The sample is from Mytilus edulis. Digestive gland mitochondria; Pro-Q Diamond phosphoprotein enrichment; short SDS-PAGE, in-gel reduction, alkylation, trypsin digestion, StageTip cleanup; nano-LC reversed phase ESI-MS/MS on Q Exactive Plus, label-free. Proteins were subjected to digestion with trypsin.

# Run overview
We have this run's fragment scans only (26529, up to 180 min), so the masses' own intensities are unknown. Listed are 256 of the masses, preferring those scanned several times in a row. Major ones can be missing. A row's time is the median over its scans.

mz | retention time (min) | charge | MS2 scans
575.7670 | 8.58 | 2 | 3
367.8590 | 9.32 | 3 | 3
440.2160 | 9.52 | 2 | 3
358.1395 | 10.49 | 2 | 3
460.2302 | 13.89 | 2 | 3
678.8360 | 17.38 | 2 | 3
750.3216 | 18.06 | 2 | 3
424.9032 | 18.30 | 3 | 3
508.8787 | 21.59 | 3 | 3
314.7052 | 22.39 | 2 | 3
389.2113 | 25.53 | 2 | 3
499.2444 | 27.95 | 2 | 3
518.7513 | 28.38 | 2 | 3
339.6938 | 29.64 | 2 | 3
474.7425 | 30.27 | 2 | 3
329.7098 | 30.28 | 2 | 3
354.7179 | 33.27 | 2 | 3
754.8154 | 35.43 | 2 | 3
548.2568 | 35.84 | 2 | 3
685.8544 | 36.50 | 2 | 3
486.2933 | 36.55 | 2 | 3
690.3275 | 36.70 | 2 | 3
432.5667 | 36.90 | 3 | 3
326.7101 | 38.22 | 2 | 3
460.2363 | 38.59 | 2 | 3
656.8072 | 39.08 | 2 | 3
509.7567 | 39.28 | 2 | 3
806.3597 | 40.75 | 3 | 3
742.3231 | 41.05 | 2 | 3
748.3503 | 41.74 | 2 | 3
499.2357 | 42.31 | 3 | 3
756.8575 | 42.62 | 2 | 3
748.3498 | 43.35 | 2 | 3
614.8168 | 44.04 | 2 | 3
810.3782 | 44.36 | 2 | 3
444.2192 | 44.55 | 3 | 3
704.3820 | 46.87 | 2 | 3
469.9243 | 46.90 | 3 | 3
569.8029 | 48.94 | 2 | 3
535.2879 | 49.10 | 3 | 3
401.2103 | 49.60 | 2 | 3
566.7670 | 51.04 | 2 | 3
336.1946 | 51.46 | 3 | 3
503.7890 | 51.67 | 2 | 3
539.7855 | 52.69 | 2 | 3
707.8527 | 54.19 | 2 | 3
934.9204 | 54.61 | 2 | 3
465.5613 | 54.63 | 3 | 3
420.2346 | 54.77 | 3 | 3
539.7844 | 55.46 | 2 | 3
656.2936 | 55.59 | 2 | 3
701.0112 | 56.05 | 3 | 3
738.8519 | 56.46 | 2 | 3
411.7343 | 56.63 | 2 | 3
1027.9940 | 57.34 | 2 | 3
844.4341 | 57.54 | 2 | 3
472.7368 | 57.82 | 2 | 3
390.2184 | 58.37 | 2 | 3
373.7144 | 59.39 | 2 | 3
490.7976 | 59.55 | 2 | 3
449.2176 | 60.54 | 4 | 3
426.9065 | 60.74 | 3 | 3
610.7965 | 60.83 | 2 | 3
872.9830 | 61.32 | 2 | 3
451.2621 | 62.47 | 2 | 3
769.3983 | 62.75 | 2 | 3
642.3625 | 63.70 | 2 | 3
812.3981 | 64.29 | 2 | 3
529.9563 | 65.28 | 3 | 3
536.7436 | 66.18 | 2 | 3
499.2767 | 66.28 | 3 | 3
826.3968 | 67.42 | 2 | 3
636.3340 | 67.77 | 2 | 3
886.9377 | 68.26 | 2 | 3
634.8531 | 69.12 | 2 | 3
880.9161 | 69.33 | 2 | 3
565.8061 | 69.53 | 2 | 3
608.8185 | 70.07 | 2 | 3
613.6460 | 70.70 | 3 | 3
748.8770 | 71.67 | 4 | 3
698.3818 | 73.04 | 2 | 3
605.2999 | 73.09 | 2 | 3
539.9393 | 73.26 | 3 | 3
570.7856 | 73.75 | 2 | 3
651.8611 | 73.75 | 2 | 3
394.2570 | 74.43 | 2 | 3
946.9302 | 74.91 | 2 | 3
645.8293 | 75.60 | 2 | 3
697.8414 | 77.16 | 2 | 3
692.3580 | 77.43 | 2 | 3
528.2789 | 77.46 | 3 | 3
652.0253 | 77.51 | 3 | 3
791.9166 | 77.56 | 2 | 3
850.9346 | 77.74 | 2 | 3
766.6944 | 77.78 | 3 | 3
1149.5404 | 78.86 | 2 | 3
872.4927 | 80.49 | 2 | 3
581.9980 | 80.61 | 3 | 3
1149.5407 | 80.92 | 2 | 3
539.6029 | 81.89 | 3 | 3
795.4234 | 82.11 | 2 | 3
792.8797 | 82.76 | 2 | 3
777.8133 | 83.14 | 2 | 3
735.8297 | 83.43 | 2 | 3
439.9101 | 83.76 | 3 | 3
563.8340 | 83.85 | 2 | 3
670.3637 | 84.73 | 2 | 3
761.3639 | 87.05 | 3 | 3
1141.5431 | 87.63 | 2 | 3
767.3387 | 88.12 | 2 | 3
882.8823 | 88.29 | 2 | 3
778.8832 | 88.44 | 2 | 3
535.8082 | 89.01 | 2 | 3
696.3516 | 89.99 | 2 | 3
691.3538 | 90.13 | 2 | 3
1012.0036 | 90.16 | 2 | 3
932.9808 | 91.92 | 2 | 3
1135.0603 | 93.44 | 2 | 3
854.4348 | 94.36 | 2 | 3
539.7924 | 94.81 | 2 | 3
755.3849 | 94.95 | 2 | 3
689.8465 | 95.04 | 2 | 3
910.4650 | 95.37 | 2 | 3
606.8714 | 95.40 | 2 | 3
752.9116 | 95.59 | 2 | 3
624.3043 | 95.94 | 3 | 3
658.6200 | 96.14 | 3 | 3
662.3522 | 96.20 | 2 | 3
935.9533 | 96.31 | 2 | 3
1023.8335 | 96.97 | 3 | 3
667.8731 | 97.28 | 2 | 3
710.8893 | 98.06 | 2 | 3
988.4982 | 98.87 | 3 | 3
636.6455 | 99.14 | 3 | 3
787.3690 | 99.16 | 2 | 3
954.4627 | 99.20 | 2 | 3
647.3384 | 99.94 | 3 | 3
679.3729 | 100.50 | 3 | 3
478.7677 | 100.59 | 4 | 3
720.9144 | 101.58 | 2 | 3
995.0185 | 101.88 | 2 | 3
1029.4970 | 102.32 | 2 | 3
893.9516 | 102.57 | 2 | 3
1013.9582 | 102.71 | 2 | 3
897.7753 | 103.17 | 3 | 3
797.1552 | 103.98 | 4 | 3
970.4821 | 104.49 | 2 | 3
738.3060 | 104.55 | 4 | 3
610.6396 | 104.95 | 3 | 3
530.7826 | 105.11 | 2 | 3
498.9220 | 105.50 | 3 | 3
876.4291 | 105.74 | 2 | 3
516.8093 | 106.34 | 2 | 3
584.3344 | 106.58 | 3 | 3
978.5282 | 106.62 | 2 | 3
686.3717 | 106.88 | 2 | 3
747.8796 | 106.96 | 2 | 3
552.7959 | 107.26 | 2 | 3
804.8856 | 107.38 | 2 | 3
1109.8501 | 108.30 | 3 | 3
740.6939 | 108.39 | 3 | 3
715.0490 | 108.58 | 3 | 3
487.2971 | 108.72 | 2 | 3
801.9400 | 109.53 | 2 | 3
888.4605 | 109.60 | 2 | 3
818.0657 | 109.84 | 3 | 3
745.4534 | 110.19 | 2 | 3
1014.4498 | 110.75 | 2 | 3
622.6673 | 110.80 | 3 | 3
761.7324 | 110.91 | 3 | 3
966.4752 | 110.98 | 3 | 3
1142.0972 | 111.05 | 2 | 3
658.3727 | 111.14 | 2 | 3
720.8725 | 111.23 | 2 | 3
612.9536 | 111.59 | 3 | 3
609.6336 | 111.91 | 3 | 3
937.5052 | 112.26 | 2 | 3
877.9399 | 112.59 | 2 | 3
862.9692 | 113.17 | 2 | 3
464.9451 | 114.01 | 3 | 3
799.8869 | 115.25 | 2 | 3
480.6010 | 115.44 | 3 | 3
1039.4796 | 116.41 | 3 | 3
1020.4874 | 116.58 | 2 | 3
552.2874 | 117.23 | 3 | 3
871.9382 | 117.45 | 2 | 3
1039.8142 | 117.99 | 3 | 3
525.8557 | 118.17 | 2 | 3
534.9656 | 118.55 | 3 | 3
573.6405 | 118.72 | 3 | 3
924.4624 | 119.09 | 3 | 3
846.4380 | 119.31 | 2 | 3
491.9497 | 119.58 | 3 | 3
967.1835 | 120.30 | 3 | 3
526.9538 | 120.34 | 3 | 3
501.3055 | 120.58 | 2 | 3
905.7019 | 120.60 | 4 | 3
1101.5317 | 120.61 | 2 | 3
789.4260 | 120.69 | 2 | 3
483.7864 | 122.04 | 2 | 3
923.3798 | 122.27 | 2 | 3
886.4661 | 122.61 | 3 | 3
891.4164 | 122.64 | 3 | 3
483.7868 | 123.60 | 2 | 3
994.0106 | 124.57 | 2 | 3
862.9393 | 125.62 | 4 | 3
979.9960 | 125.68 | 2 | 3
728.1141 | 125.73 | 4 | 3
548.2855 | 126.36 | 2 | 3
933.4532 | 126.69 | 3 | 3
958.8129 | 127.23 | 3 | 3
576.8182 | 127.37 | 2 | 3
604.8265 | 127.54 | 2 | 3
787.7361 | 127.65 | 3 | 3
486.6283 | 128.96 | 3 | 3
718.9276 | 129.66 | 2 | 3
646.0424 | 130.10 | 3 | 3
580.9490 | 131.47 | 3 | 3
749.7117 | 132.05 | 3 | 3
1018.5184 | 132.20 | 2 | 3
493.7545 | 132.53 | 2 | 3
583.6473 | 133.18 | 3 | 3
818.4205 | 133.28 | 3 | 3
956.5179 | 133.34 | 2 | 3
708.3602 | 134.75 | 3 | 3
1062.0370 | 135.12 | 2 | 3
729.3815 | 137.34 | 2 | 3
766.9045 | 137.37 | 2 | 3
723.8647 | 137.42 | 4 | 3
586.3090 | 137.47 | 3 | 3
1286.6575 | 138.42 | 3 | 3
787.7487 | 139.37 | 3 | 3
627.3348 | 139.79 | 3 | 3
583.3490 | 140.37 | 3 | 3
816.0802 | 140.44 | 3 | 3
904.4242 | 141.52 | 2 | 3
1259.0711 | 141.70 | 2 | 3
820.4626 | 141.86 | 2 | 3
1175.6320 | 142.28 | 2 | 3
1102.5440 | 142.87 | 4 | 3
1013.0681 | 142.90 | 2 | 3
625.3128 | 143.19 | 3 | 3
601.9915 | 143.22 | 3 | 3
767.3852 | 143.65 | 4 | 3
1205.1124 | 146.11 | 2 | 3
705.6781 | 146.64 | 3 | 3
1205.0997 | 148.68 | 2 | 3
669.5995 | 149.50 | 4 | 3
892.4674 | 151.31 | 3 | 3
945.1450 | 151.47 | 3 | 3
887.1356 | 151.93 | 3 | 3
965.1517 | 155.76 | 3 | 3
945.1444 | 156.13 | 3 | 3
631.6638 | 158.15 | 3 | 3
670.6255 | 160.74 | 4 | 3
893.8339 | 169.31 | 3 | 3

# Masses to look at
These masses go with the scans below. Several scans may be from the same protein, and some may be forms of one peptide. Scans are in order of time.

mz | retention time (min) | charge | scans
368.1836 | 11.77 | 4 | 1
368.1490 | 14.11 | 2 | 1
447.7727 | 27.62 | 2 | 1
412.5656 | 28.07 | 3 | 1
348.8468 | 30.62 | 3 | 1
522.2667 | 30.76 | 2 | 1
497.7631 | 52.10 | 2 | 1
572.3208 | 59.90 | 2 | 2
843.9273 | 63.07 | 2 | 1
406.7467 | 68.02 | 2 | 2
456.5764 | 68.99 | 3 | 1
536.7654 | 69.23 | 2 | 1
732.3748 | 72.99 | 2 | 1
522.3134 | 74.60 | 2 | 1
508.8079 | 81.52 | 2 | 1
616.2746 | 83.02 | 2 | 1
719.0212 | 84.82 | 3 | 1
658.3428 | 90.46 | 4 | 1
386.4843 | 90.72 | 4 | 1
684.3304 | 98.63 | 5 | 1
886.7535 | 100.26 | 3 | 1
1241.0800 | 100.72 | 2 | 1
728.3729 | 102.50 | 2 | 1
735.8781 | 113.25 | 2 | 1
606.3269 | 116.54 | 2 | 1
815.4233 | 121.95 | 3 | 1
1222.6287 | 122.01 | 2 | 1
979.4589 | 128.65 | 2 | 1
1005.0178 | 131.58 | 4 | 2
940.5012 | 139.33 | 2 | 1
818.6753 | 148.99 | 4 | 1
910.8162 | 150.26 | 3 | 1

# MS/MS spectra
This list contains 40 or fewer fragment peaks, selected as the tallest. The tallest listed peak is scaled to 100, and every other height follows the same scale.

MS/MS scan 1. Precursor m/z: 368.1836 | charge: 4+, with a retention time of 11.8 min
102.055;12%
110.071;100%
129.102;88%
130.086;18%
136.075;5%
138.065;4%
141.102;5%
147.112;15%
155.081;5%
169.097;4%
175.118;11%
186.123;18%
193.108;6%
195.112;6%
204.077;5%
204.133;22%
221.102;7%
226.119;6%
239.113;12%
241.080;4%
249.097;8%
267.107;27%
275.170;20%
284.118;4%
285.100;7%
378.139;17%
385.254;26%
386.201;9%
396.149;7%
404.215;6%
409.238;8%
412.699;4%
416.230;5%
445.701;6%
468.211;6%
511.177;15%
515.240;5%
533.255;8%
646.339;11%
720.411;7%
Possible peptides: {"HEEDKGKLEEAGK": 0.90}
Protein: ABCB1 (MEDL_34698, A0A8S3SN35)
Marked peaks:
- immonium E, 102.06
- immonium H, 110.07
- y1-H2O, 129.10
- y1-NH3, 130.09
- y1, 147.11
- y2-H2O, 186.12
- y2, 204.13
- a2, 239.11
- b2-H2O, 249.10
- b2, 267.11
- y3, 275.17
- b3-H2O, 378.14
- y4-H2O, 386.20
- b3, 396.15
- y4, 404.22
- b7++, 412.70
- y8++, 416.23
- b4, 511.18
- y5-H2O, 515.24
- y5, 533.26
- y6, 646.34

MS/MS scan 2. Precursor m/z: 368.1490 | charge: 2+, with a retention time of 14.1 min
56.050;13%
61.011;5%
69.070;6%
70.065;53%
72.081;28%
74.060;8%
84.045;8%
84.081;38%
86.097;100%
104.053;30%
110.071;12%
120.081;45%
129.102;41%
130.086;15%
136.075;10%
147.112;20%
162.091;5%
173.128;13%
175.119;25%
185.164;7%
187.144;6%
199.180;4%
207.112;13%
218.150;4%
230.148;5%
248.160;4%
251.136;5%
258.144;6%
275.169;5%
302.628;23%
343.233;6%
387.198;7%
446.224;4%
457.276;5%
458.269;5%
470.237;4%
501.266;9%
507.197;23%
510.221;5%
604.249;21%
Possible peptides: no peptide assigned

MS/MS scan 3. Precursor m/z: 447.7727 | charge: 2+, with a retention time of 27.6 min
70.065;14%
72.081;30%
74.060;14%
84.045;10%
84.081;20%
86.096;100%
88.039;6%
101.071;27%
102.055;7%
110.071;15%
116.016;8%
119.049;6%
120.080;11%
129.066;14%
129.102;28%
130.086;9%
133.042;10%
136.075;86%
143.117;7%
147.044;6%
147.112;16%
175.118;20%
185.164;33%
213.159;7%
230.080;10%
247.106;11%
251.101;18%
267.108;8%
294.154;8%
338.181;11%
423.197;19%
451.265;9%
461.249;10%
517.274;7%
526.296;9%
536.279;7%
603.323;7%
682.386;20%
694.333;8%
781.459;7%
Possible peptides: {"IVGVHEIK": 0.98}
Protein: MRPS35 (MEDL_56066, A0A8S3UMS9)
Marked peaks:
- immonium V, 72.08
- immonium E-H2O, 84.05
- immonium K-NH3, 84.08
- immonium L/I, 86.10
- immonium E, 102.06
- immonium H, 110.07
- y1-H2O, 129.10
- y1-NH3, 130.09
- y1, 147.11
- a2, 185.16
- b2, 213.16
- GVH internal, 294.15
- GVHE internal, 423.20
- y4, 526.30
- y6, 682.39
- y7, 781.46

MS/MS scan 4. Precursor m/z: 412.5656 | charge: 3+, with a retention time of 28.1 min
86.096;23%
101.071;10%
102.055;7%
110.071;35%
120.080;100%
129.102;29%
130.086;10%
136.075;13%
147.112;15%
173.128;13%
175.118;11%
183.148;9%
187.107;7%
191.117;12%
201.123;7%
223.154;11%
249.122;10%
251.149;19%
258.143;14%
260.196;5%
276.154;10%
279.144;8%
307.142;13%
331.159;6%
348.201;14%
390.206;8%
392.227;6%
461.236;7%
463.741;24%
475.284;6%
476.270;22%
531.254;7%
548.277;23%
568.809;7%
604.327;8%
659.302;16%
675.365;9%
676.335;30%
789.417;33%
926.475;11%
Possible peptides: {"VPIHLQSAQSR": 0.99}
Protein: dihydropyrimidinase (MEDL_51072, A0A8S3UCQ4)
Marked peaks:
- immonium L/I, 86.10
- immonium Q, 101.07
- immonium H, 110.07
- y1, 175.12
- PIH internal, 348.20
- y3, 390.21
- y8++, 463.74
- y5-NH3, 531.25
- y5, 548.28
- y10++, 568.81
- y6-NH3, 659.30
- y6, 676.34
- y7, 789.42
- y8, 926.48

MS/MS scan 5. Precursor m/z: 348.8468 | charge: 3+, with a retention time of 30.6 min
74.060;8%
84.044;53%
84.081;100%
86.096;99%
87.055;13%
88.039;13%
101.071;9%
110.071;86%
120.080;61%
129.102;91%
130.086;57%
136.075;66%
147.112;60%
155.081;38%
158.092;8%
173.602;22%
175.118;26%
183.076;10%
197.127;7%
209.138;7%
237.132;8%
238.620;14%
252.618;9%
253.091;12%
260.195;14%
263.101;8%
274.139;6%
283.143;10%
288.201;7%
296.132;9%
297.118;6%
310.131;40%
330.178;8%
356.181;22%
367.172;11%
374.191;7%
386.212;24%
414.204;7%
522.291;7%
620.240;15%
Possible peptides: {"QANAHDFIK with an M+1 precursor": 0.98}
Protein: ABCB1 (MEDL_34698, A0A8S3SN35)
Marked peaks:
- y1++, 74.06
- immonium Q-NH3, 84.04
- immonium K-NH3, 84.08
- immonium L/I, 86.10
- immonium N, 87.06
- immonium D, 88.04
- a1, 101.07
- immonium H, 110.07
- immonium F, 120.08
- y1-H2O, 129.10
- y1-NH3, 130.09
- y1, 147.11
- b2-NH3, 183.08
- b5-H2O++, 252.62
- HD internal, 253.09
- y2, 260.20
- DF internal, 263.10
- b3-H2O, 296.13
- b3-NH3, 297.12
- b6-H2O++, 310.13
- y5++, 330.18
- b4-H2O, 367.17
- y7-NH3++, 414.20
- y4, 522.29
- b6-NH3, 620.24

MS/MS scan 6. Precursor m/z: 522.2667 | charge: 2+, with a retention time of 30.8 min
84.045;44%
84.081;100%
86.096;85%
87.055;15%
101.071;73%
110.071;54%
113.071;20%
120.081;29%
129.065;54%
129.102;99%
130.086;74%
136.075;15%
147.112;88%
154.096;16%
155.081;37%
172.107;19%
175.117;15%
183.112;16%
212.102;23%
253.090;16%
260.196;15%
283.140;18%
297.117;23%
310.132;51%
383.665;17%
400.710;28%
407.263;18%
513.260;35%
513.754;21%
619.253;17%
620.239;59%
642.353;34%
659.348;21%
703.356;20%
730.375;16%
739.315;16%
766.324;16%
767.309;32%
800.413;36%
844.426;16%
Possible peptides: {"QANAHDFIK": 0.99}
Protein: ABCB1 (MEDL_34698, A0A8S3SN35)
Marked peaks:
- immonium Q-NH3, 84.05
- immonium K-NH3, 84.08
- immonium L/I, 86.10
- immonium N, 87.06
- a1, 101.07
- immonium H, 110.07
- immonium F, 120.08
- y1-H2O, 129.10
- y1-NH3, 130.09
- y1, 147.11
- a2, 172.11
- HD internal, 253.09
- y2, 260.20
- b3-NH3, 297.12
- b6-H2O++, 310.13
- b7-H2O++, 383.67
- y3, 407.26
- parent-H2O++, 513.26
- parent-NH3++, 513.75
- b6-H2O, 619.25
- b6-NH3, 620.24
- y5, 659.35
- b7-H2O, 766.32
- b7-NH3, 767.31
- y7, 844.43

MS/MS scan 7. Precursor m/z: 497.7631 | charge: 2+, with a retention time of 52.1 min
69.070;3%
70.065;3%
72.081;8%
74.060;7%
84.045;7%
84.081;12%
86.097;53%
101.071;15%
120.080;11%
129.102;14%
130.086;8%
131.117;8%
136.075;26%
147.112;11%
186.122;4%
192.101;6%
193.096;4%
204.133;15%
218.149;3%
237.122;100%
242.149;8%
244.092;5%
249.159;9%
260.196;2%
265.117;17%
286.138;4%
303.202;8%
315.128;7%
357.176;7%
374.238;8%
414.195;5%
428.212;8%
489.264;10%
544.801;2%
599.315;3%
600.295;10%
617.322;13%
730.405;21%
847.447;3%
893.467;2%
Possible peptides: {"TYIQDAVGK": 0.99}
Protein: Uncharacterized protein (MEDL_44319, A0A8S3TJ10)
Marked peaks:
- immonium V, 72.08
- a1, 74.06
- immonium Q-NH3, 84.05
- immonium K-NH3, 84.08
- immonium L/I, 86.10
- immonium Q, 101.07
- y1-H2O, 129.10
- y1-NH3, 130.09
- immonium Y, 136.08
- y1, 147.11
- y2-H2O, 186.12
- y2, 204.13
- a2, 237.12
- IQ internal, 242.15
- QD internal, 244.09
- b2, 265.12
- DAV internal, 286.14
- y3, 303.20
- QDA internal, 315.13
- IQD internal, 357.18
- y4, 374.24
- QDAV internal, 414.20
- IQDA internal, 428.21
- y5, 489.26
- y6-H2O, 599.32
- y6-NH3, 600.30
- y6, 617.32
- y7, 730.41
- y8, 893.47

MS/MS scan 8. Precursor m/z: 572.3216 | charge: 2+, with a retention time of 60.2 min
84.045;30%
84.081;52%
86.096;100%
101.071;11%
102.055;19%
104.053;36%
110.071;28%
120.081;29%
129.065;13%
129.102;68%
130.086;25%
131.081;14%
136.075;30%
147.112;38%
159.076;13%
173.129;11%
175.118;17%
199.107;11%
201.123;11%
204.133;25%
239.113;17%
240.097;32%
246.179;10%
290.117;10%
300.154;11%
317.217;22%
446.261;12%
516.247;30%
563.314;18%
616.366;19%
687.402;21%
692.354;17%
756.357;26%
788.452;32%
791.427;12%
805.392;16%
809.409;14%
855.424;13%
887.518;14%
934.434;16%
Possible peptides: {"QQVTAGLELGK": 0.99}
Protein: Myb/SANT-like DNA-binding domain-containing protein (MEDL_10531, A0A8S3QGY5)
Marked peaks:
- immonium E-H2O, 84.05
- immonium K-NH3, 84.08
- immonium L/I, 86.10
- a1, 101.07
- immonium E, 102.06
- AG internal, 129.07
- y1-H2O, 129.10
- y1-NH3, 130.09
- y1, 147.11
- VT-CO internal, 173.13
- VT internal, 201.12
- y2, 204.13
- b2-H2O, 239.11
- b2-NH3, 240.10
- GLE internal, 300.15
- y3, 317.22
- y4, 446.26
- parent-H2O++, 563.31
- y6, 616.37
- y7, 687.40
- y8, 788.45
- b8-H2O, 809.41
- y9, 887.52

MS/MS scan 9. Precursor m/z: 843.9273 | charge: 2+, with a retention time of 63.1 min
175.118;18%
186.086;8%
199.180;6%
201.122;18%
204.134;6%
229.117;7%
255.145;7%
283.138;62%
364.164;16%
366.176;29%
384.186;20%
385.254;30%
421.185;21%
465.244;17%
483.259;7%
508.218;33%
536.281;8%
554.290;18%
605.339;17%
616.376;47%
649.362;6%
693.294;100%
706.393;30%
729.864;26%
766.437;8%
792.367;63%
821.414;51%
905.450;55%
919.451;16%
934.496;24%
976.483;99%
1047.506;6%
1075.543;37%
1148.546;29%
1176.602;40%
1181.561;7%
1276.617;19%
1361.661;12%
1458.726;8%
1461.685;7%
Possible peptides: {"VEPGQTVALVGQSGC(cam)GK": 0.99}
Protein: ABCB1 (MEDL_34698, A0A8S3SN35)
Marked peaks:
- GQ internal, 186.09
- a2, 201.12
- y2, 204.13
- b2, 229.12
- PGQ internal, 283.14
- y3, 364.16
- PGQT internal, 384.19
- y4, 421.19
- y5, 508.22
- PGQTVA internal, 554.29
- y7, 693.29
- y15++, 729.86
- y8, 792.37
- y9, 905.45
- y10, 976.48
- y11, 1075.54
- y12, 1176.60
- y14, 1361.66
- y15, 1458.73

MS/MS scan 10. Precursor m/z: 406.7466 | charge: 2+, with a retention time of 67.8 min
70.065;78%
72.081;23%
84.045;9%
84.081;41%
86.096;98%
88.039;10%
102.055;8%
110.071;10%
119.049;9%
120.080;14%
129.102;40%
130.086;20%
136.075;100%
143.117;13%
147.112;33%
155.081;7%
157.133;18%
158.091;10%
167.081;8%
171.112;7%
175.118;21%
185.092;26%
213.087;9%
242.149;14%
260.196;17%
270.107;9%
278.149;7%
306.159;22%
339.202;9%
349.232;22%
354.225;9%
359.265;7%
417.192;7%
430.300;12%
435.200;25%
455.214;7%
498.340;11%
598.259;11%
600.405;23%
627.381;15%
Possible peptides: {"DPGLAVLK": 0.99}
Protein: Heat shock 70 kDa protein 12A (MEDL_8424, A0A8S3QB39)
Marked peaks:
- immonium P, 70.07
- immonium V, 72.08
- immonium K-NH3, 84.08
- immonium L/I, 86.10
- a1, 88.04
- y1-H2O, 129.10
- y1-NH3, 130.09
- GL-CO internal, 143.12
- y1, 147.11
- PG internal, 155.08
- GL internal, 171.11
- a2, 185.09
- b2, 213.09
- GLA internal, 242.15
- y2, 260.20
- b3, 270.11
- PGLA internal, 339.20
- y7++, 349.23
- y3, 359.27
- y4, 430.30
- y6, 600.41

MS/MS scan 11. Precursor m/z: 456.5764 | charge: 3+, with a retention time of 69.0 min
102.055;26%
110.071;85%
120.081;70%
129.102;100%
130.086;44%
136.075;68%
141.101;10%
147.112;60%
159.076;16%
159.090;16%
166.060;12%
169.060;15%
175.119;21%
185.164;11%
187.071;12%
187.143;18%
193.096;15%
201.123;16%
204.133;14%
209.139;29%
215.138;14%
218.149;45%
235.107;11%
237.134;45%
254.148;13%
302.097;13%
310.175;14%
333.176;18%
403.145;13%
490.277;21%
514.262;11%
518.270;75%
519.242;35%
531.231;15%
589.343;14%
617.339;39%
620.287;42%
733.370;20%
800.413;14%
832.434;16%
Possible peptides: {"EGIVHVLTGEDAK": 0.99}
Protein: SH2B adapter protein 1,SH2B adapter protein 3 (MEDL_36598, A0A8S3SY93)
Marked peaks:
- a1, 102.06
- immonium H, 110.07
- y1-H2O, 129.10
- y1-NH3, 130.09
- y1, 147.11
- a2, 159.08
- b2-H2O, 169.06
- b2, 187.07
- LT-CO internal, 187.14
- y2-NH3, 201.12
- VH-CO internal, 209.14
- LT internal, 215.14
- y2, 218.15
- VH internal, 237.13
- GED internal, 302.10
- y3, 333.18
- TGED internal, 403.15
- b10++, 518.27
- y5, 519.24
- b6-H2O, 617.34
- y6, 620.29
- y7, 733.37
- y8, 832.43

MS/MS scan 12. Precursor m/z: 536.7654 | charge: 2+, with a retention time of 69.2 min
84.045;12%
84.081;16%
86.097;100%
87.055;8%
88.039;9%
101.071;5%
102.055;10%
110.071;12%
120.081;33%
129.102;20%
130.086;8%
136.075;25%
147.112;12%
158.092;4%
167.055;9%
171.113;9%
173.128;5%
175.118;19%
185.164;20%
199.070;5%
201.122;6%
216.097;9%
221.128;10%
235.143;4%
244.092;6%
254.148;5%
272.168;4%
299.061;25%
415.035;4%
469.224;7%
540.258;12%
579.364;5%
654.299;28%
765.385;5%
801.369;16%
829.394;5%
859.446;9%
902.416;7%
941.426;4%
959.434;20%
Possible peptides: {"LGTFNAYMR": 0.99}
Protein: ABCB1 (MEDL_34698, A0A8S3SN35)
Marked peaks:
- immonium L/I, 86.10
- immonium N, 87.06
- immonium F, 120.08
- immonium Y, 136.08
- y1-NH3, 158.09
- b2, 171.11
- y1, 175.12
- b3-H2O, 254.15
- y3, 469.22
- y4, 540.26
- y5, 654.30
- y6, 801.37
- y7, 902.42
- y8-H2O, 941.43
- y8, 959.43

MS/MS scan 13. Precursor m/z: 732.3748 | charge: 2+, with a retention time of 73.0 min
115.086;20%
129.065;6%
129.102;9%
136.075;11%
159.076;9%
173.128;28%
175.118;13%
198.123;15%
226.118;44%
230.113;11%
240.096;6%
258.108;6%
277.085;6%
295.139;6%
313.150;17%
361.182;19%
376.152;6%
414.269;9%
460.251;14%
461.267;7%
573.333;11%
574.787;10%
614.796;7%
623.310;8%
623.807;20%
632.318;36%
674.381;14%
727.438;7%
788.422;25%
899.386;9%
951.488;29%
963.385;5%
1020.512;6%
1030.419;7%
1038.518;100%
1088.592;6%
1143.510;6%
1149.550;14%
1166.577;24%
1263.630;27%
Possible peptides: {"SLPQSYNTLVGER": 0.99}
Protein: ABCB1 (MEDL_34698, A0A8S3SN35)
Marked peaks:
- immonium Y, 136.08
- a2, 173.13
- y1, 175.12
- PQ-CO internal, 198.12
- PQ internal, 226.12
- PQS-H2O internal, 295.14
- PQS internal, 313.15
- y3, 361.18
- y4, 460.25
- y5, 573.33
- y10-H2O++, 574.79
- y11-H2O++, 623.31
- y11-NH3++, 623.81
- y11++, 632.32
- y6, 674.38
- y7, 788.42
- y8, 951.49
- y9-H2O, 1020.51
- y9, 1038.52
- y10-NH3, 1149.55
- y10, 1166.58
- y11, 1263.63

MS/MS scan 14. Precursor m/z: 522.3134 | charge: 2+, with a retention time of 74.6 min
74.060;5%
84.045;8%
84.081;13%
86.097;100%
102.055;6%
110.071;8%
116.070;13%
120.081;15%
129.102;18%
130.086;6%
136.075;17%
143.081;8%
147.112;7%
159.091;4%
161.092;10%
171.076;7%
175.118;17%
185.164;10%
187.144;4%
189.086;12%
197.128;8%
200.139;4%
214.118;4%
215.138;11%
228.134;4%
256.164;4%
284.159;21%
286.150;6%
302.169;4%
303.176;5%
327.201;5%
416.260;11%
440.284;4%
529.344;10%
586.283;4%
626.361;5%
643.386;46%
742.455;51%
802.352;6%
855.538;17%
Possible peptides: {"STIVNLIQR": 0.99}
Protein: ABCB1 (MEDL_34698, A0A8S3SN35)
Marked peaks:
- immonium T, 74.06
- immonium Q-NH3, 84.05
- immonium L/I, 86.10
- a2, 161.09
- b2-H2O, 171.08
- y1, 175.12
- TI-CO internal, 187.14
- b2, 189.09
- TI-H2O internal, 197.13
- NL-CO internal, 200.14
- VN internal, 214.12
- TI internal, 215.14
- NL internal, 228.13
- b3-H2O, 284.16
- y2-NH3, 286.15
- b3, 302.17
- y2, 303.18
- IVN internal, 327.20
- y3, 416.26
- IVNL internal, 440.28
- y4, 529.34
- y5-NH3, 626.36
- y5, 643.39
- y6, 742.46
- y7, 855.54

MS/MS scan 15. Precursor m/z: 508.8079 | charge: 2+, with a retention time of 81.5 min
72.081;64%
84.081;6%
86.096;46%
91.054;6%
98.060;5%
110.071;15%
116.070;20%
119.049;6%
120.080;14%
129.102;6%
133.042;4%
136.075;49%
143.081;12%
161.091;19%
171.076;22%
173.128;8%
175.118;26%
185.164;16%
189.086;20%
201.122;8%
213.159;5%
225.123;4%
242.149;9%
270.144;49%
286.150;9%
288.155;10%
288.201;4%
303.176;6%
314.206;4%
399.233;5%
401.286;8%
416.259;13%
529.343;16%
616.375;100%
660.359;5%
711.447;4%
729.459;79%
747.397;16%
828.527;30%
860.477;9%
Possible peptides: {"STVISLLQR": 0.99}
Protein: ABCB1 (MEDL_34698, A0A8S3SN35)
Marked peaks:
- immonium V, 72.08
- immonium L/I, 86.10
- a2, 161.09
- b2-H2O, 171.08
- TV-CO internal, 173.13
- y1, 175.12
- VI-CO internal, 185.16
- b2, 189.09
- TV internal, 201.12
- VI internal, 213.16
- LQ internal, 242.15
- b3-H2O, 270.14
- y2-NH3, 286.15
- b3, 288.16
- y2, 303.18
- TVI internal, 314.21
- y3-NH3, 399.23
- y3, 416.26
- y4, 529.34
- y5, 616.38
- y6-H2O, 711.45
- y6, 729.46
- y7, 828.53

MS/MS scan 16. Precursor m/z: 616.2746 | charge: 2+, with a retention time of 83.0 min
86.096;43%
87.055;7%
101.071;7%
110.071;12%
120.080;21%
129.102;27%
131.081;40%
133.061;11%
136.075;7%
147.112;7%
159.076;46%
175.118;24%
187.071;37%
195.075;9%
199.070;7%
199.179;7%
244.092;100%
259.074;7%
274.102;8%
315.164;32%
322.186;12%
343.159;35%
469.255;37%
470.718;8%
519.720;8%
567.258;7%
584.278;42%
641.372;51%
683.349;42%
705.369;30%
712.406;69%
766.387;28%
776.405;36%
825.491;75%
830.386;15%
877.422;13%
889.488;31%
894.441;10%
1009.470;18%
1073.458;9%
Possible peptides: {"SADQM(ox)VDFFR": 0.99}
Protein: Uncharacterized protein (MEDL_44319, A0A8S3TJ10)
Marked peaks:
- immonium Q, 101.07
- immonium F, 120.08
- a2, 131.08
- b2, 159.08
- y1, 175.12
- b3, 274.10
- y2, 322.19
- y3, 469.26
- y7-H2O++, 470.72
- y4-NH3, 567.26
- y4, 584.28
- y5, 683.35
- y6-CH4SO, 766.39
- y6, 830.39
- y7-CH4SO, 894.44
- y8-CH4SO, 1009.47
- y8, 1073.46

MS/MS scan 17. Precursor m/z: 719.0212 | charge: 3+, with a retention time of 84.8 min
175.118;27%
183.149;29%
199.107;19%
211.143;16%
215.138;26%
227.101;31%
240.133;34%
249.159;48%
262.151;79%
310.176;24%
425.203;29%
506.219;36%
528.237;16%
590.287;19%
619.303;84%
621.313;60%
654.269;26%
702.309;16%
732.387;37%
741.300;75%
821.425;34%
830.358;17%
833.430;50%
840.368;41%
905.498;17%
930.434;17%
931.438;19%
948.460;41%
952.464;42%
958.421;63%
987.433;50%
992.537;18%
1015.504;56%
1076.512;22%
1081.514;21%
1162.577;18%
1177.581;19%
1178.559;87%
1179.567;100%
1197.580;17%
Possible peptides: {"LYTDKDELTQDTIIEDSR": 0.90, "LYTNKDELTQDTIIEDSR with an M+1 precursor": 0.05}
Protein: Heat shock 70 kDa protein 12A (MEDL_8424, A0A8S3QB39) (or a close relative)
Marked peaks for the first candidate:
- y1, 175.12
- a2, 249.16
- y2, 262.15
- y4, 506.22
- y5, 619.30
- b5, 621.31
- y6, 732.39
- y7, 833.43
- y8-NH3, 931.44
- y8, 948.46
- y9, 1076.51
- y10, 1177.58

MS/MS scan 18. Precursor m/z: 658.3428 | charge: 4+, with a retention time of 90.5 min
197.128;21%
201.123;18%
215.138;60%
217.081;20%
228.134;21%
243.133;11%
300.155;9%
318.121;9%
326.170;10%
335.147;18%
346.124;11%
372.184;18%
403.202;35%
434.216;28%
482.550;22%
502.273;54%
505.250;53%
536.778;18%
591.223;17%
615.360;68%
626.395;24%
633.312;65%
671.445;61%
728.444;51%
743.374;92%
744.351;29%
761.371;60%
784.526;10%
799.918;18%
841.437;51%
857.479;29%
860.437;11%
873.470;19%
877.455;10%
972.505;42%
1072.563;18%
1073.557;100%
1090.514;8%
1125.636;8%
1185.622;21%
Possible peptides: {"AAETILHQHAIQGDITAVQQAVC(cam)R": 0.90}
Protein: BAIAP3 (MEDL_2765, A0A8S3PVJ2)
Marked peaks:
- TI-H2O internal, 197.13
- TI internal, 215.14
- VQ internal, 228.13
- y2-NH3, 318.12
- y2, 335.15
- y3, 434.22
- y4, 505.25
- b10++, 536.78
- y5, 633.31
- b14++, 743.37
- y6-NH3, 744.35
- y6, 761.37
- b15++, 799.92
- b16-H2O++, 841.44
- y7, 860.44
- b17-NH3++, 877.46
- b10, 1072.56
- b11, 1185.62

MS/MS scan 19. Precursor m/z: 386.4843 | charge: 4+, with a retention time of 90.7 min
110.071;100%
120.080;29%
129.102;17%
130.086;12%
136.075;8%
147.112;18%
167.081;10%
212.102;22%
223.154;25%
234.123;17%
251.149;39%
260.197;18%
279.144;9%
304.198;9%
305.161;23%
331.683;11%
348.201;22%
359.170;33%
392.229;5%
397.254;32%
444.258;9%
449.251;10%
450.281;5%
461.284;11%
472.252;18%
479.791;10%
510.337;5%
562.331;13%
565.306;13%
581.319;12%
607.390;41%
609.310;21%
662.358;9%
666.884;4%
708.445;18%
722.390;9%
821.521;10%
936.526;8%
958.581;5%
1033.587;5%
Possible peptides: {"IPNFLHLTPIHIK": 0.99}
Protein: MRPS35 (MEDL_56066, A0A8S3UMS9)
Marked peaks:
- immonium H, 110.07
- immonium F, 120.08
- y1-H2O, 129.10
- y1-NH3, 130.09
- y1, 147.11
- PN internal, 212.10
- LH-CO internal, 223.15
- LH internal, 251.15
- y2, 260.20
- y5++, 304.20
- PIH internal, 348.20
- PNF internal, 359.17
- y3, 397.25
- a4, 444.26
- HLTP internal, 449.25
- PIHI internal, 461.28
- b4, 472.25
- y8++, 479.79
- y4, 510.34
- y5, 607.39
- PNFLH internal, 609.31
- y11++, 666.88
- y6, 708.45
- b6, 722.39
- y7, 821.52
- b8, 936.53
- y8, 958.58
- b9, 1033.59

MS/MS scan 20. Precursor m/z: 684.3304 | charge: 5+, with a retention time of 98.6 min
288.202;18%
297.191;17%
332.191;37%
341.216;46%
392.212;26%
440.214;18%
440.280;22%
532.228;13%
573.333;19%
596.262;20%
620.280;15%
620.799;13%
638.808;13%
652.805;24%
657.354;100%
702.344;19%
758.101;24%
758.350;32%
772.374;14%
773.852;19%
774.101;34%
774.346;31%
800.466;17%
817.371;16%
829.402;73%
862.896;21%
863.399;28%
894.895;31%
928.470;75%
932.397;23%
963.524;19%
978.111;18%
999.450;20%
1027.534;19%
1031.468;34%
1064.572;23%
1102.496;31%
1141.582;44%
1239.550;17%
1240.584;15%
Possible peptides: {"LVIPGGIDTHTHM(ox)QLPFM(ox)GTHAVDDFYSGTK": 0.90}
Protein: dihydropyrimidinase (MEDL_51072, A0A8S3UCQ4)
Marked peaks:
- y4, 392.21
- PGGID internal, 440.21
- y11++, 620.28
- y6, 702.34
- y7, 817.37
- b23+++, 829.40
- y16-CH4SO++, 862.90
- y16-CH4SO++ iso1, 863.40
- y16++, 894.90
- b17-H2O++, 928.47
- y8, 932.40
- y9, 1031.47
- y10, 1102.50
- y11, 1239.55

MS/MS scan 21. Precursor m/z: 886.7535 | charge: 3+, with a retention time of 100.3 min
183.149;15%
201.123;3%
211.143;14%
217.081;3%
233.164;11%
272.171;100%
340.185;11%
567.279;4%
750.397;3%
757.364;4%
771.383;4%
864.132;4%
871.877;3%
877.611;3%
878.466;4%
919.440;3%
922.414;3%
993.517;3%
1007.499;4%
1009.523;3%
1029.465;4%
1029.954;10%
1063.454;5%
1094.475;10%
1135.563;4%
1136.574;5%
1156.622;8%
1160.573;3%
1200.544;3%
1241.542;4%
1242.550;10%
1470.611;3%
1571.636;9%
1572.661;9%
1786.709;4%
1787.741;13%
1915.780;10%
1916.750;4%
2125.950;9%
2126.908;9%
Possible peptides: {"LFPLESQTNDYC(cam)FASN(deam)NIRDPR": 0.25, "LFPLESQTNDYC(cam)FASNN(deam)IRDPR": 0.25, "LFPLESQTN(deam)DYC(cam)FASNNIRDPR": 0.20, "something else": 0.30}
Protein: MRPS35 (MEDL_56066, A0A8S3UMS9), if the peptide is right
Marked peaks for the first candidate:
- PL-CO internal, 183.15
- PL internal, 211.14
- ES internal, 217.08
- a2, 233.16
- y2, 272.17
- PLE internal, 340.19
- y14++, 871.88
- y15++, 922.41
- y17++, 1029.95
- y18++, 1094.48
- b21++, 1242.55

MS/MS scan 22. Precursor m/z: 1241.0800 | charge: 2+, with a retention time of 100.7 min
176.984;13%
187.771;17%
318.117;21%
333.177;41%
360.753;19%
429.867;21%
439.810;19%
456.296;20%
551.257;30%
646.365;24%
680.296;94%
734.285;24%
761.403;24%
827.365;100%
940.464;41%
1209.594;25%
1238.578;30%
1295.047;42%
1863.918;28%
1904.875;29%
Possible peptides: {"DANIHEFITSQPM(ox)GYDTIVGEK": 0.90}
Protein: ABCB1 (MEDL_34698, A0A8S3SN35)
Marked peaks:
- y3, 333.18
- b5, 551.26
- y6, 646.37
- b6, 680.30
- y7, 761.40
- b7, 827.37
- b8, 940.46
- b11-H2O, 1238.58

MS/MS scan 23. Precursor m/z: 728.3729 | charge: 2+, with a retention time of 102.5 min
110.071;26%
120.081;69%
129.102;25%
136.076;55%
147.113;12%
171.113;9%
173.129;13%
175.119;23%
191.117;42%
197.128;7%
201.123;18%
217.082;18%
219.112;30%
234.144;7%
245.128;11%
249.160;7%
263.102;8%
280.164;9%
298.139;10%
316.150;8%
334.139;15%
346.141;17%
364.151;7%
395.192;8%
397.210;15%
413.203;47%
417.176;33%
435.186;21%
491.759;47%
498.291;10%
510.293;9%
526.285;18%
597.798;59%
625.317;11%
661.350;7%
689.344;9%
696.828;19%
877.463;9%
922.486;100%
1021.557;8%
Possible peptides: {"AFDTVPSIDIYSK": 0.99}
Protein: ABCB1 (MEDL_34698, A0A8S3SN35)
Marked peaks:
- immonium F, 120.08
- y1-H2O, 129.10
- immonium Y, 136.08
- y1, 147.11
- TV-CO internal, 173.13
- a2, 191.12
- VP internal, 197.13
- TV internal, 201.12
- DT internal, 217.08
- b2, 219.11
- y2, 234.14
- FD internal, 263.10
- DTV-H2O internal, 298.14
- DTV internal, 316.15
- b3, 334.14
- FDT-H2O internal, 346.14
- FDT internal, 364.15
- y3, 397.21
- DTVP internal, 413.20
- b4-H2O, 417.18
- b4, 435.19
- y4, 510.29
- PSIDI internal, 526.29
- y5, 625.32
- PSIDIY internal, 689.34
- y8, 922.49
- y9, 1021.56

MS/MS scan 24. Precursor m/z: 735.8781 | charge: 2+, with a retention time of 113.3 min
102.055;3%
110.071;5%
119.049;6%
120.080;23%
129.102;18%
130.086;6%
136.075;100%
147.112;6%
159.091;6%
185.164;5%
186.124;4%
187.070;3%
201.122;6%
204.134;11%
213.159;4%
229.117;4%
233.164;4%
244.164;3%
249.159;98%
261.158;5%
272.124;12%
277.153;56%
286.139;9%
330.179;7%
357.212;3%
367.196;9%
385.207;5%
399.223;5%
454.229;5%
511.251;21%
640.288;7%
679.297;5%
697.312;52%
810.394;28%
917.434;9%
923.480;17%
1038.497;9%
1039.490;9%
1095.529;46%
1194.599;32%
Possible peptides: {"YLVGDLLGEGSYGK": 0.99}
Protein: non-specific serine/threonine protein kinase (MEDL_32151, A0A8S3SA43)
Marked peaks:
- immonium E, 102.06
- y1-H2O, 129.10
- y1-NH3, 130.09
- immonium Y, 136.08
- y1, 147.11
- LV-CO internal, 185.16
- y2-H2O, 186.12
- GE internal, 187.07
- DL-CO internal, 201.12
- y2, 204.13
- LV internal, 213.16
- DL internal, 229.12
- a2, 249.16
- VGD internal, 272.12
- b2, 277.15
- GDL internal, 286.14
- y3, 367.20
- LVGD internal, 385.21
- GDLL internal, 399.22
- y4, 454.23
- y5, 511.25
- y6, 640.29
- y7-H2O, 679.30
- y7, 697.31
- y8, 810.39
- y9, 923.48
- y10, 1038.50
- y11, 1095.53
- y12, 1194.60

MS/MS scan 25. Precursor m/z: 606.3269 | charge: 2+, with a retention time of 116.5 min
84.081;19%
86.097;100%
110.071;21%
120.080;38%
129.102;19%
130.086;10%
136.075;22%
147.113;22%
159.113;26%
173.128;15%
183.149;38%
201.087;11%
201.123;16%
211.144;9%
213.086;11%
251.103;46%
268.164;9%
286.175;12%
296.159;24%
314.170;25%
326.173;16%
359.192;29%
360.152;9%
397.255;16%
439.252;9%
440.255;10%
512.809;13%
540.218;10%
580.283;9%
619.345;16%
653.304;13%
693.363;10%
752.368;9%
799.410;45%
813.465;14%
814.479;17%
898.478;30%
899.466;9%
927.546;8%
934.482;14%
Possible peptides: {"(ac)-ASLVGDVMHLK": 0.99}
Protein: MTX (MEDL_37030, A0A8S3SPY8)
Marked peaks:
- immonium K-NH3, 84.08
- immonium L/I, 86.10
- immonium H, 110.07
- y1-H2O, 129.10
- y1-NH3, 130.09
- y1, 147.11
- b2, 201.09
- a3, 286.18
- b3-H2O, 296.16
- b3, 314.17
- y3, 397.26
- y7, 799.41
- y8, 898.48

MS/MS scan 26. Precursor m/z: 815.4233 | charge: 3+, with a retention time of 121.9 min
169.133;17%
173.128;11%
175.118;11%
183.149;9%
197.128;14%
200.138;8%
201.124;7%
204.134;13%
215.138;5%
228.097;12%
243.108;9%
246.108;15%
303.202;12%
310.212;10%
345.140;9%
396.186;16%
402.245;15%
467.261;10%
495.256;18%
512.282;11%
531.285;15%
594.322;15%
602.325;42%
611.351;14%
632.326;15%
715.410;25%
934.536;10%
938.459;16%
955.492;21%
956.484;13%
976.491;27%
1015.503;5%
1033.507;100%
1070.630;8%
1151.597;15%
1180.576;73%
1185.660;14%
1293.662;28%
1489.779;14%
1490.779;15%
Possible peptides: {"QNIGVVSQEPVLFGC(cam)TIAENIR": 0.99}
Protein: ABCB1 (MEDL_34698, A0A8S3SN35)
Marked peaks:
- PV-CO internal, 169.13
- y1, 175.12
- PV internal, 197.13
- TI internal, 215.14
- b2, 243.11
- PVL internal, 310.21
- SQE internal, 345.14
- b4-NH3, 396.19
- y3, 402.25
- b5-NH3, 495.26
- b5, 512.28
- y4, 531.29
- b6-NH3, 594.32
- y5, 602.33
- b6, 611.35
- y6, 715.41
- b9-NH3, 938.46
- b9, 955.49
- y8, 976.49
- y9-H2O, 1015.50
- y9, 1033.51
- b11, 1151.60
- y10, 1180.58
- y11, 1293.66
- y13, 1489.78
- y13 iso1, 1490.78

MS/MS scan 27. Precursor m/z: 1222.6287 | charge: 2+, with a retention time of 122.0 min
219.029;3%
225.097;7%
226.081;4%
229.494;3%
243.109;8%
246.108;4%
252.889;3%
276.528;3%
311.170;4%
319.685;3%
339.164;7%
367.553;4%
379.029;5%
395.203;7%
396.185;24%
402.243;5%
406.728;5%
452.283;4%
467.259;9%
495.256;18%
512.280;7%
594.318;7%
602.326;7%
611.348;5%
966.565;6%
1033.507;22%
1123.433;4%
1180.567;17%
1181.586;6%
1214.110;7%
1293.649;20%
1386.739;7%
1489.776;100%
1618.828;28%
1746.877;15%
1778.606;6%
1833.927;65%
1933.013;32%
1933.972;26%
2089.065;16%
Same neutral mass as scan 26, in a different charge state and at about the same time. Shared peaks include scan 26's b5, b6, y3, y5, y9, y10, y11 and y13.
Possible peptides: {"QNIGVVSQEPVLFGC(cam)TIAENIR": 0.99}
Protein: ABCB1 (MEDL_34698, A0A8S3SN35)
Marked peaks:
- b2-H2O, 225.10
- b2-NH3, 226.08
- b2, 243.11
- b3-NH3, 339.16
- b4-H2O, 395.20
- b4-NH3, 396.19
- y3, 402.24
- b5-NH3, 495.26
- b5, 512.28
- b6-NH3, 594.32
- y5, 602.33
- b6, 611.35
- y9, 1033.51
- y10, 1180.57
- parent-NH3++, 1214.11
- y11, 1293.65
- y13, 1489.78
- y14, 1618.83
- y15, 1746.88
- y16, 1833.93
- y17, 1933.01
- y19, 2089.07

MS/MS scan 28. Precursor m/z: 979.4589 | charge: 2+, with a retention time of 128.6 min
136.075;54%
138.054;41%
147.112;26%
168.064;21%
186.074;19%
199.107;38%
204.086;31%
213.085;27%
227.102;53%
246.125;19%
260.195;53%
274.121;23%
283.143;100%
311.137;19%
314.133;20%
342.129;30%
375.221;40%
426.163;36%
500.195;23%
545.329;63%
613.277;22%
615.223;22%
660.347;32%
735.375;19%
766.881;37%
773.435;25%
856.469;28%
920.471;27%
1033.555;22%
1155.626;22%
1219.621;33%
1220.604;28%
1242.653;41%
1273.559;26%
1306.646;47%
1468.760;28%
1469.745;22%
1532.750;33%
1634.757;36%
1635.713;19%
Possible peptides: {"FYDPESGEIM(ox)IDGIDIK": 0.99}
Protein: ABCB1 (MEDL_34698, A0A8S3SN35)
Marked peaks:
- immonium Y, 136.08
- y1, 147.11
- PE-CO internal, 199.11
- DP internal, 213.09
- PE internal, 227.10
- y2, 260.20
- a2, 283.14
- b2, 311.14
- PES internal, 314.13
- DPE internal, 342.13
- y3, 375.22
- b3, 426.16
- PESGE internal, 500.20
- y5, 545.33
- PESGEI internal, 613.28
- y6, 660.35
- y14++, 766.88
- y7, 773.44
- y8-CH4SO, 856.47
- y8, 920.47
- y9, 1033.56
- y11-CH4SO, 1155.63
- y11, 1219.62
- y12-CH4SO, 1242.65
- y12, 1306.65
- y14, 1532.75

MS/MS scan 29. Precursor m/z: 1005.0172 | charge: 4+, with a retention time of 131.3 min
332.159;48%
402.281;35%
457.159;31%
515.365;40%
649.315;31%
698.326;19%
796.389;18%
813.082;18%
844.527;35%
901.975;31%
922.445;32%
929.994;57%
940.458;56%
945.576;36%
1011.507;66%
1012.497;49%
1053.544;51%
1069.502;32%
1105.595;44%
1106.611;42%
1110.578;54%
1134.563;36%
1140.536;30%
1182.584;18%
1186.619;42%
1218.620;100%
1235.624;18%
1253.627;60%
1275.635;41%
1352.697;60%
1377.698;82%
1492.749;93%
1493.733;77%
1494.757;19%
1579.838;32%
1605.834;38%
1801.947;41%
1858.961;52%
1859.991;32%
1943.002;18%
Possible peptides: none found

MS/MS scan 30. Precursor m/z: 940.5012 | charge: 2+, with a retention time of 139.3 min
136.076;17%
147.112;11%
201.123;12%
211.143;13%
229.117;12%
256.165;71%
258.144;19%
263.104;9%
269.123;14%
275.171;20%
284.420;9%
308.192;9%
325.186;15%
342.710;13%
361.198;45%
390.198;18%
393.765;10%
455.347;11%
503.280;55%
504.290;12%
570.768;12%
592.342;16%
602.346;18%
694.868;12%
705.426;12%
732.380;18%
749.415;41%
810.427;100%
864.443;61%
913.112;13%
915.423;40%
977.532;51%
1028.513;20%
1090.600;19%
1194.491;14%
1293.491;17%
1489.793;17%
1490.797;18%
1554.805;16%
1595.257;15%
Possible peptides: {"AALAGGTTM(ox)IIDFVLDQK": 0.90}
Protein: dihydropyrimidinase (MEDL_51072, A0A8S3UCQ4)
Marked peaks:
- y1, 147.11
- ID-CO internal, 201.12
- ID internal, 229.12
- b3, 256.17
- y2-NH3, 258.14
- DF internal, 263.10
- y2, 275.17
- y3, 390.20
- y4, 503.28
- y5, 602.35
- y6-NH3, 732.38
- y6, 749.42
- y7, 864.44
- y8, 977.53
- y9, 1090.60
- y14-CH4SO, 1489.79
- b15, 1490.80

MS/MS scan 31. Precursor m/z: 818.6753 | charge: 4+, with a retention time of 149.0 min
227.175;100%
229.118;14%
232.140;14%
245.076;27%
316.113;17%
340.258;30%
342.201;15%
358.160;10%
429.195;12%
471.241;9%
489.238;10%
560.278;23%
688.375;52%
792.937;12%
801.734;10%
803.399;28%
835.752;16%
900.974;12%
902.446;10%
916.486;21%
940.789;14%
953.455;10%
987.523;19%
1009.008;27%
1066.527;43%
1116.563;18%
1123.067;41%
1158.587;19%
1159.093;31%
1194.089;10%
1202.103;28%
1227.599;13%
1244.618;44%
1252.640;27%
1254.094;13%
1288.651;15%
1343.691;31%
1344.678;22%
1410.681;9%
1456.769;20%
Possible peptides: {"ILLLDEATSALDSESEKLVQEALDKAQEGR": 0.99}
Protein: ABCB1 (MEDL_34698, A0A8S3SN35)
Marked peaks:
- b2, 227.18
- LD internal, 229.12
- y2, 232.14
- DE internal, 245.08
- DEA internal, 316.11
- b3, 340.26
- LLD internal, 342.20
- LDE internal, 358.16
- LDEA internal, 429.20
- LLDE internal, 471.24
- y4, 489.24
- y5, 560.28
- y6, 688.38
- y14++, 792.94
- y22+++, 801.73
- y7, 803.40
- y16++, 900.97
- y8, 916.49
- y9, 987.52
- y18++, 1009.01
- y19++, 1066.53
- y10, 1116.56
- y20++, 1123.07
- y21++, 1158.59
- y21++ iso1, 1159.09
- y22++, 1202.10
- y11-NH3, 1227.60
- y11, 1244.62
- y23++, 1252.64
- y12, 1343.69
- y13, 1456.77

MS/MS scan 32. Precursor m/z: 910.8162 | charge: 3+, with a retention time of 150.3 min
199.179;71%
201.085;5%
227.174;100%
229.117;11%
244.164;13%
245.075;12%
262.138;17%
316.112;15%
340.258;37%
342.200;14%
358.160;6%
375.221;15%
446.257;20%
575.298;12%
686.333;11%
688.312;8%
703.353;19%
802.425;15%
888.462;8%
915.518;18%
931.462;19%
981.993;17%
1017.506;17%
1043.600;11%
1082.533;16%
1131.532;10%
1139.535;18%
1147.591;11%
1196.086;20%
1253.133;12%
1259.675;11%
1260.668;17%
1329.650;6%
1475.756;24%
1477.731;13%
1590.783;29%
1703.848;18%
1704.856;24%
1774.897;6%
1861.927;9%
Compared with scan 31, this peptide measures about 541.25 Da lighter. The peaks in common include that scan's b2 and b3. Moved by the same mass, divided by the ion's charge: scan 31's y13 to 915.52 (y8 here), y22++ to 931.46 (y17++ here).
Possible peptides: {"ILLLDEATSALDSESEKLVQEALDK": 0.99}
Protein: ABCB1 (MEDL_34698, A0A8S3SN35)
Marked peaks:
- a2, 199.18
- EA internal, 201.09
- b2, 227.17
- LD internal, 229.12
- DE internal, 245.08
- y2, 262.14
- DEA internal, 316.11
- b3, 340.26
- LLD internal, 342.20
- LDE internal, 358.16
- y3, 375.22
- y4, 446.26
- y5, 575.30
- y6-NH3, 686.33
- y6, 703.35
- y7, 802.43
- y8, 915.52
- y17++, 931.46
- y18++, 981.99
- y19++, 1017.51
- y9, 1043.60
- y21++, 1139.54
- y22++, 1196.09
- y11, 1259.68
- y13, 1475.76
- y14, 1590.78
- y15, 1703.85
- y15 iso1, 1704.86
- y16, 1774.90
- y17, 1861.93

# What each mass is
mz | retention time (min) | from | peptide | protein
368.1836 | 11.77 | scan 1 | HEEDKGKLEEAGK | ABCB1 (A0A8S3SN35)
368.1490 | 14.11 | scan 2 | unknown | -
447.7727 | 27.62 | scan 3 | IVGVHEIK | MRPS35 (A0A8S3UMS9)
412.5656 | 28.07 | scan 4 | VPIHLQSAQSR | dihydropyrimidinase (A0A8S3UCQ4)
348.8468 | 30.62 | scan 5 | QANAHDFIK with an M+1 precursor | ABCB1 (A0A8S3SN35)
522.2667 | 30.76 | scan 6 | QANAHDFIK | ABCB1 (A0A8S3SN35)
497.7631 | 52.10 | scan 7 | TYIQDAVGK | Uncharacterized protein (A0A8S3TJ10)
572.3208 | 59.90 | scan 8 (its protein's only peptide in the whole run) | QQVTAGLELGK | Myb/SANT-like DNA-binding domain-containing protein (A0A8S3QGY5) (rests on one peptide)
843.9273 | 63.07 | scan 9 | VEPGQTVALVGQSGC(cam)GK | ABCB1 (A0A8S3SN35)
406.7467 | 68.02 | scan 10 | DPGLAVLK | Heat shock 70 kDa protein 12A (A0A8S3QB39)
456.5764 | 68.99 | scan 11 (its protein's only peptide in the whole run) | EGIVHVLTGEDAK | SH2B adapter protein 1,SH2B adapter protein 3 (A0A8S3SY93) (rests on one peptide)
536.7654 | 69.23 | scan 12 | LGTFNAYMR | ABCB1 (A0A8S3SN35)
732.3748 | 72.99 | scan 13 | SLPQSYNTLVGER | ABCB1 (A0A8S3SN35)
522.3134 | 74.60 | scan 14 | STIVNLIQR | ABCB1 (A0A8S3SN35)
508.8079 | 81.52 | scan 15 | STVISLLQR | ABCB1 (A0A8S3SN35)
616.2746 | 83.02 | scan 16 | SADQM(ox)VDFFR | Uncharacterized protein (A0A8S3TJ10)
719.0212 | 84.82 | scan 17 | LYTDKDELTQDTIIEDSR | Heat shock 70 kDa protein 12A (A0A8S3QB39) (or a close relative)
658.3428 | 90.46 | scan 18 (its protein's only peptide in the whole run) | AAETILHQHAIQGDITAVQQAVC(cam)R | BAIAP3 (A0A8S3PVJ2) (rests on one peptide)
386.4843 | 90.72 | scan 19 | IPNFLHLTPIHIK | MRPS35 (A0A8S3UMS9)
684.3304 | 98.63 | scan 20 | LVIPGGIDTHTHM(ox)QLPFM(ox)GTHAVDDFYSGTK | dihydropyrimidinase (A0A8S3UCQ4)
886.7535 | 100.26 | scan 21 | LFPLESQTNDYC(cam)FASN(deam)NIRDPR (only a guess) | MRPS35 (A0A8S3UMS9), if the peptide is right
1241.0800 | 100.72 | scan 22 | DANIHEFITSQPM(ox)GYDTIVGEK | ABCB1 (A0A8S3SN35)
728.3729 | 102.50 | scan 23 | AFDTVPSIDIYSK | ABCB1 (A0A8S3SN35)
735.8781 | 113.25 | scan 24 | YLVGDLLGEGSYGK | non-specific serine/threonine protein kinase (A0A8S3SA43)
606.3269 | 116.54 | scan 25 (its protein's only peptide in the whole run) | (ac)-ASLVGDVMHLK | MTX (A0A8S3SPY8) (rests on one peptide)
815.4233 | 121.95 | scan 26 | QNIGVVSQEPVLFGC(cam)TIAENIR | ABCB1 (A0A8S3SN35)
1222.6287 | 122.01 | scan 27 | QNIGVVSQEPVLFGC(cam)TIAENIR | ABCB1 (A0A8S3SN35)
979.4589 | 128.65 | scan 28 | FYDPESGEIM(ox)IDGIDIK | ABCB1 (A0A8S3SN35)
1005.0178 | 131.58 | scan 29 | unknown | -
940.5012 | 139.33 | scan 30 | AALAGGTTM(ox)IIDFVLDQK | dihydropyrimidinase (A0A8S3UCQ4)
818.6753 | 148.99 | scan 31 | ILLLDEATSALDSESEKLVQEALDKAQEGR | ABCB1 (A0A8S3SN35)
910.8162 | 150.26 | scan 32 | ILLLDEATSALDSESEKLVQEALDK | ABCB1 (A0A8S3SN35)

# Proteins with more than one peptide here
- Scans 1, 5, 6, 9, 12, 13, 14, 15, 22, 23, 26, 27, 28, 31 and 32: 13 peptides of ABCB1 (MEDL_34698, A0A8S3SN35). These scans cover residues 249-257, 283-304, 321-342, 615-623, 708-720, 836-848, 885-927, 975-996 and 1020-1049 of its 1102 residues.
- Scans 3 and 19: 2 peptides of MRPS35 (MEDL_56066, A0A8S3UMS9). These scans cover residues 45-52 and 124-136 of its 310 residues. Scan 21 may belong here too.
- Scans 4, 20 and 30: 3 peptides of dihydropyrimidinase (MEDL_51072, A0A8S3UCQ4). These scans cover residues 9-19 and 67-115 of its 587 residues.
- Scans 7 and 16: 2 peptides of Uncharacterized protein (MEDL_44319, A0A8S3TJ10). These scans cover residues 228-236 and 454-463 of its 525 residues.
- Scans 10 and 17: 2 peptides of Heat shock 70 kDa protein 12A (MEDL_8424, A0A8S3QB39). These scans cover residues 186-203 and 439-446 of its 599 residues. 1 of the peptides could also come from a close relative.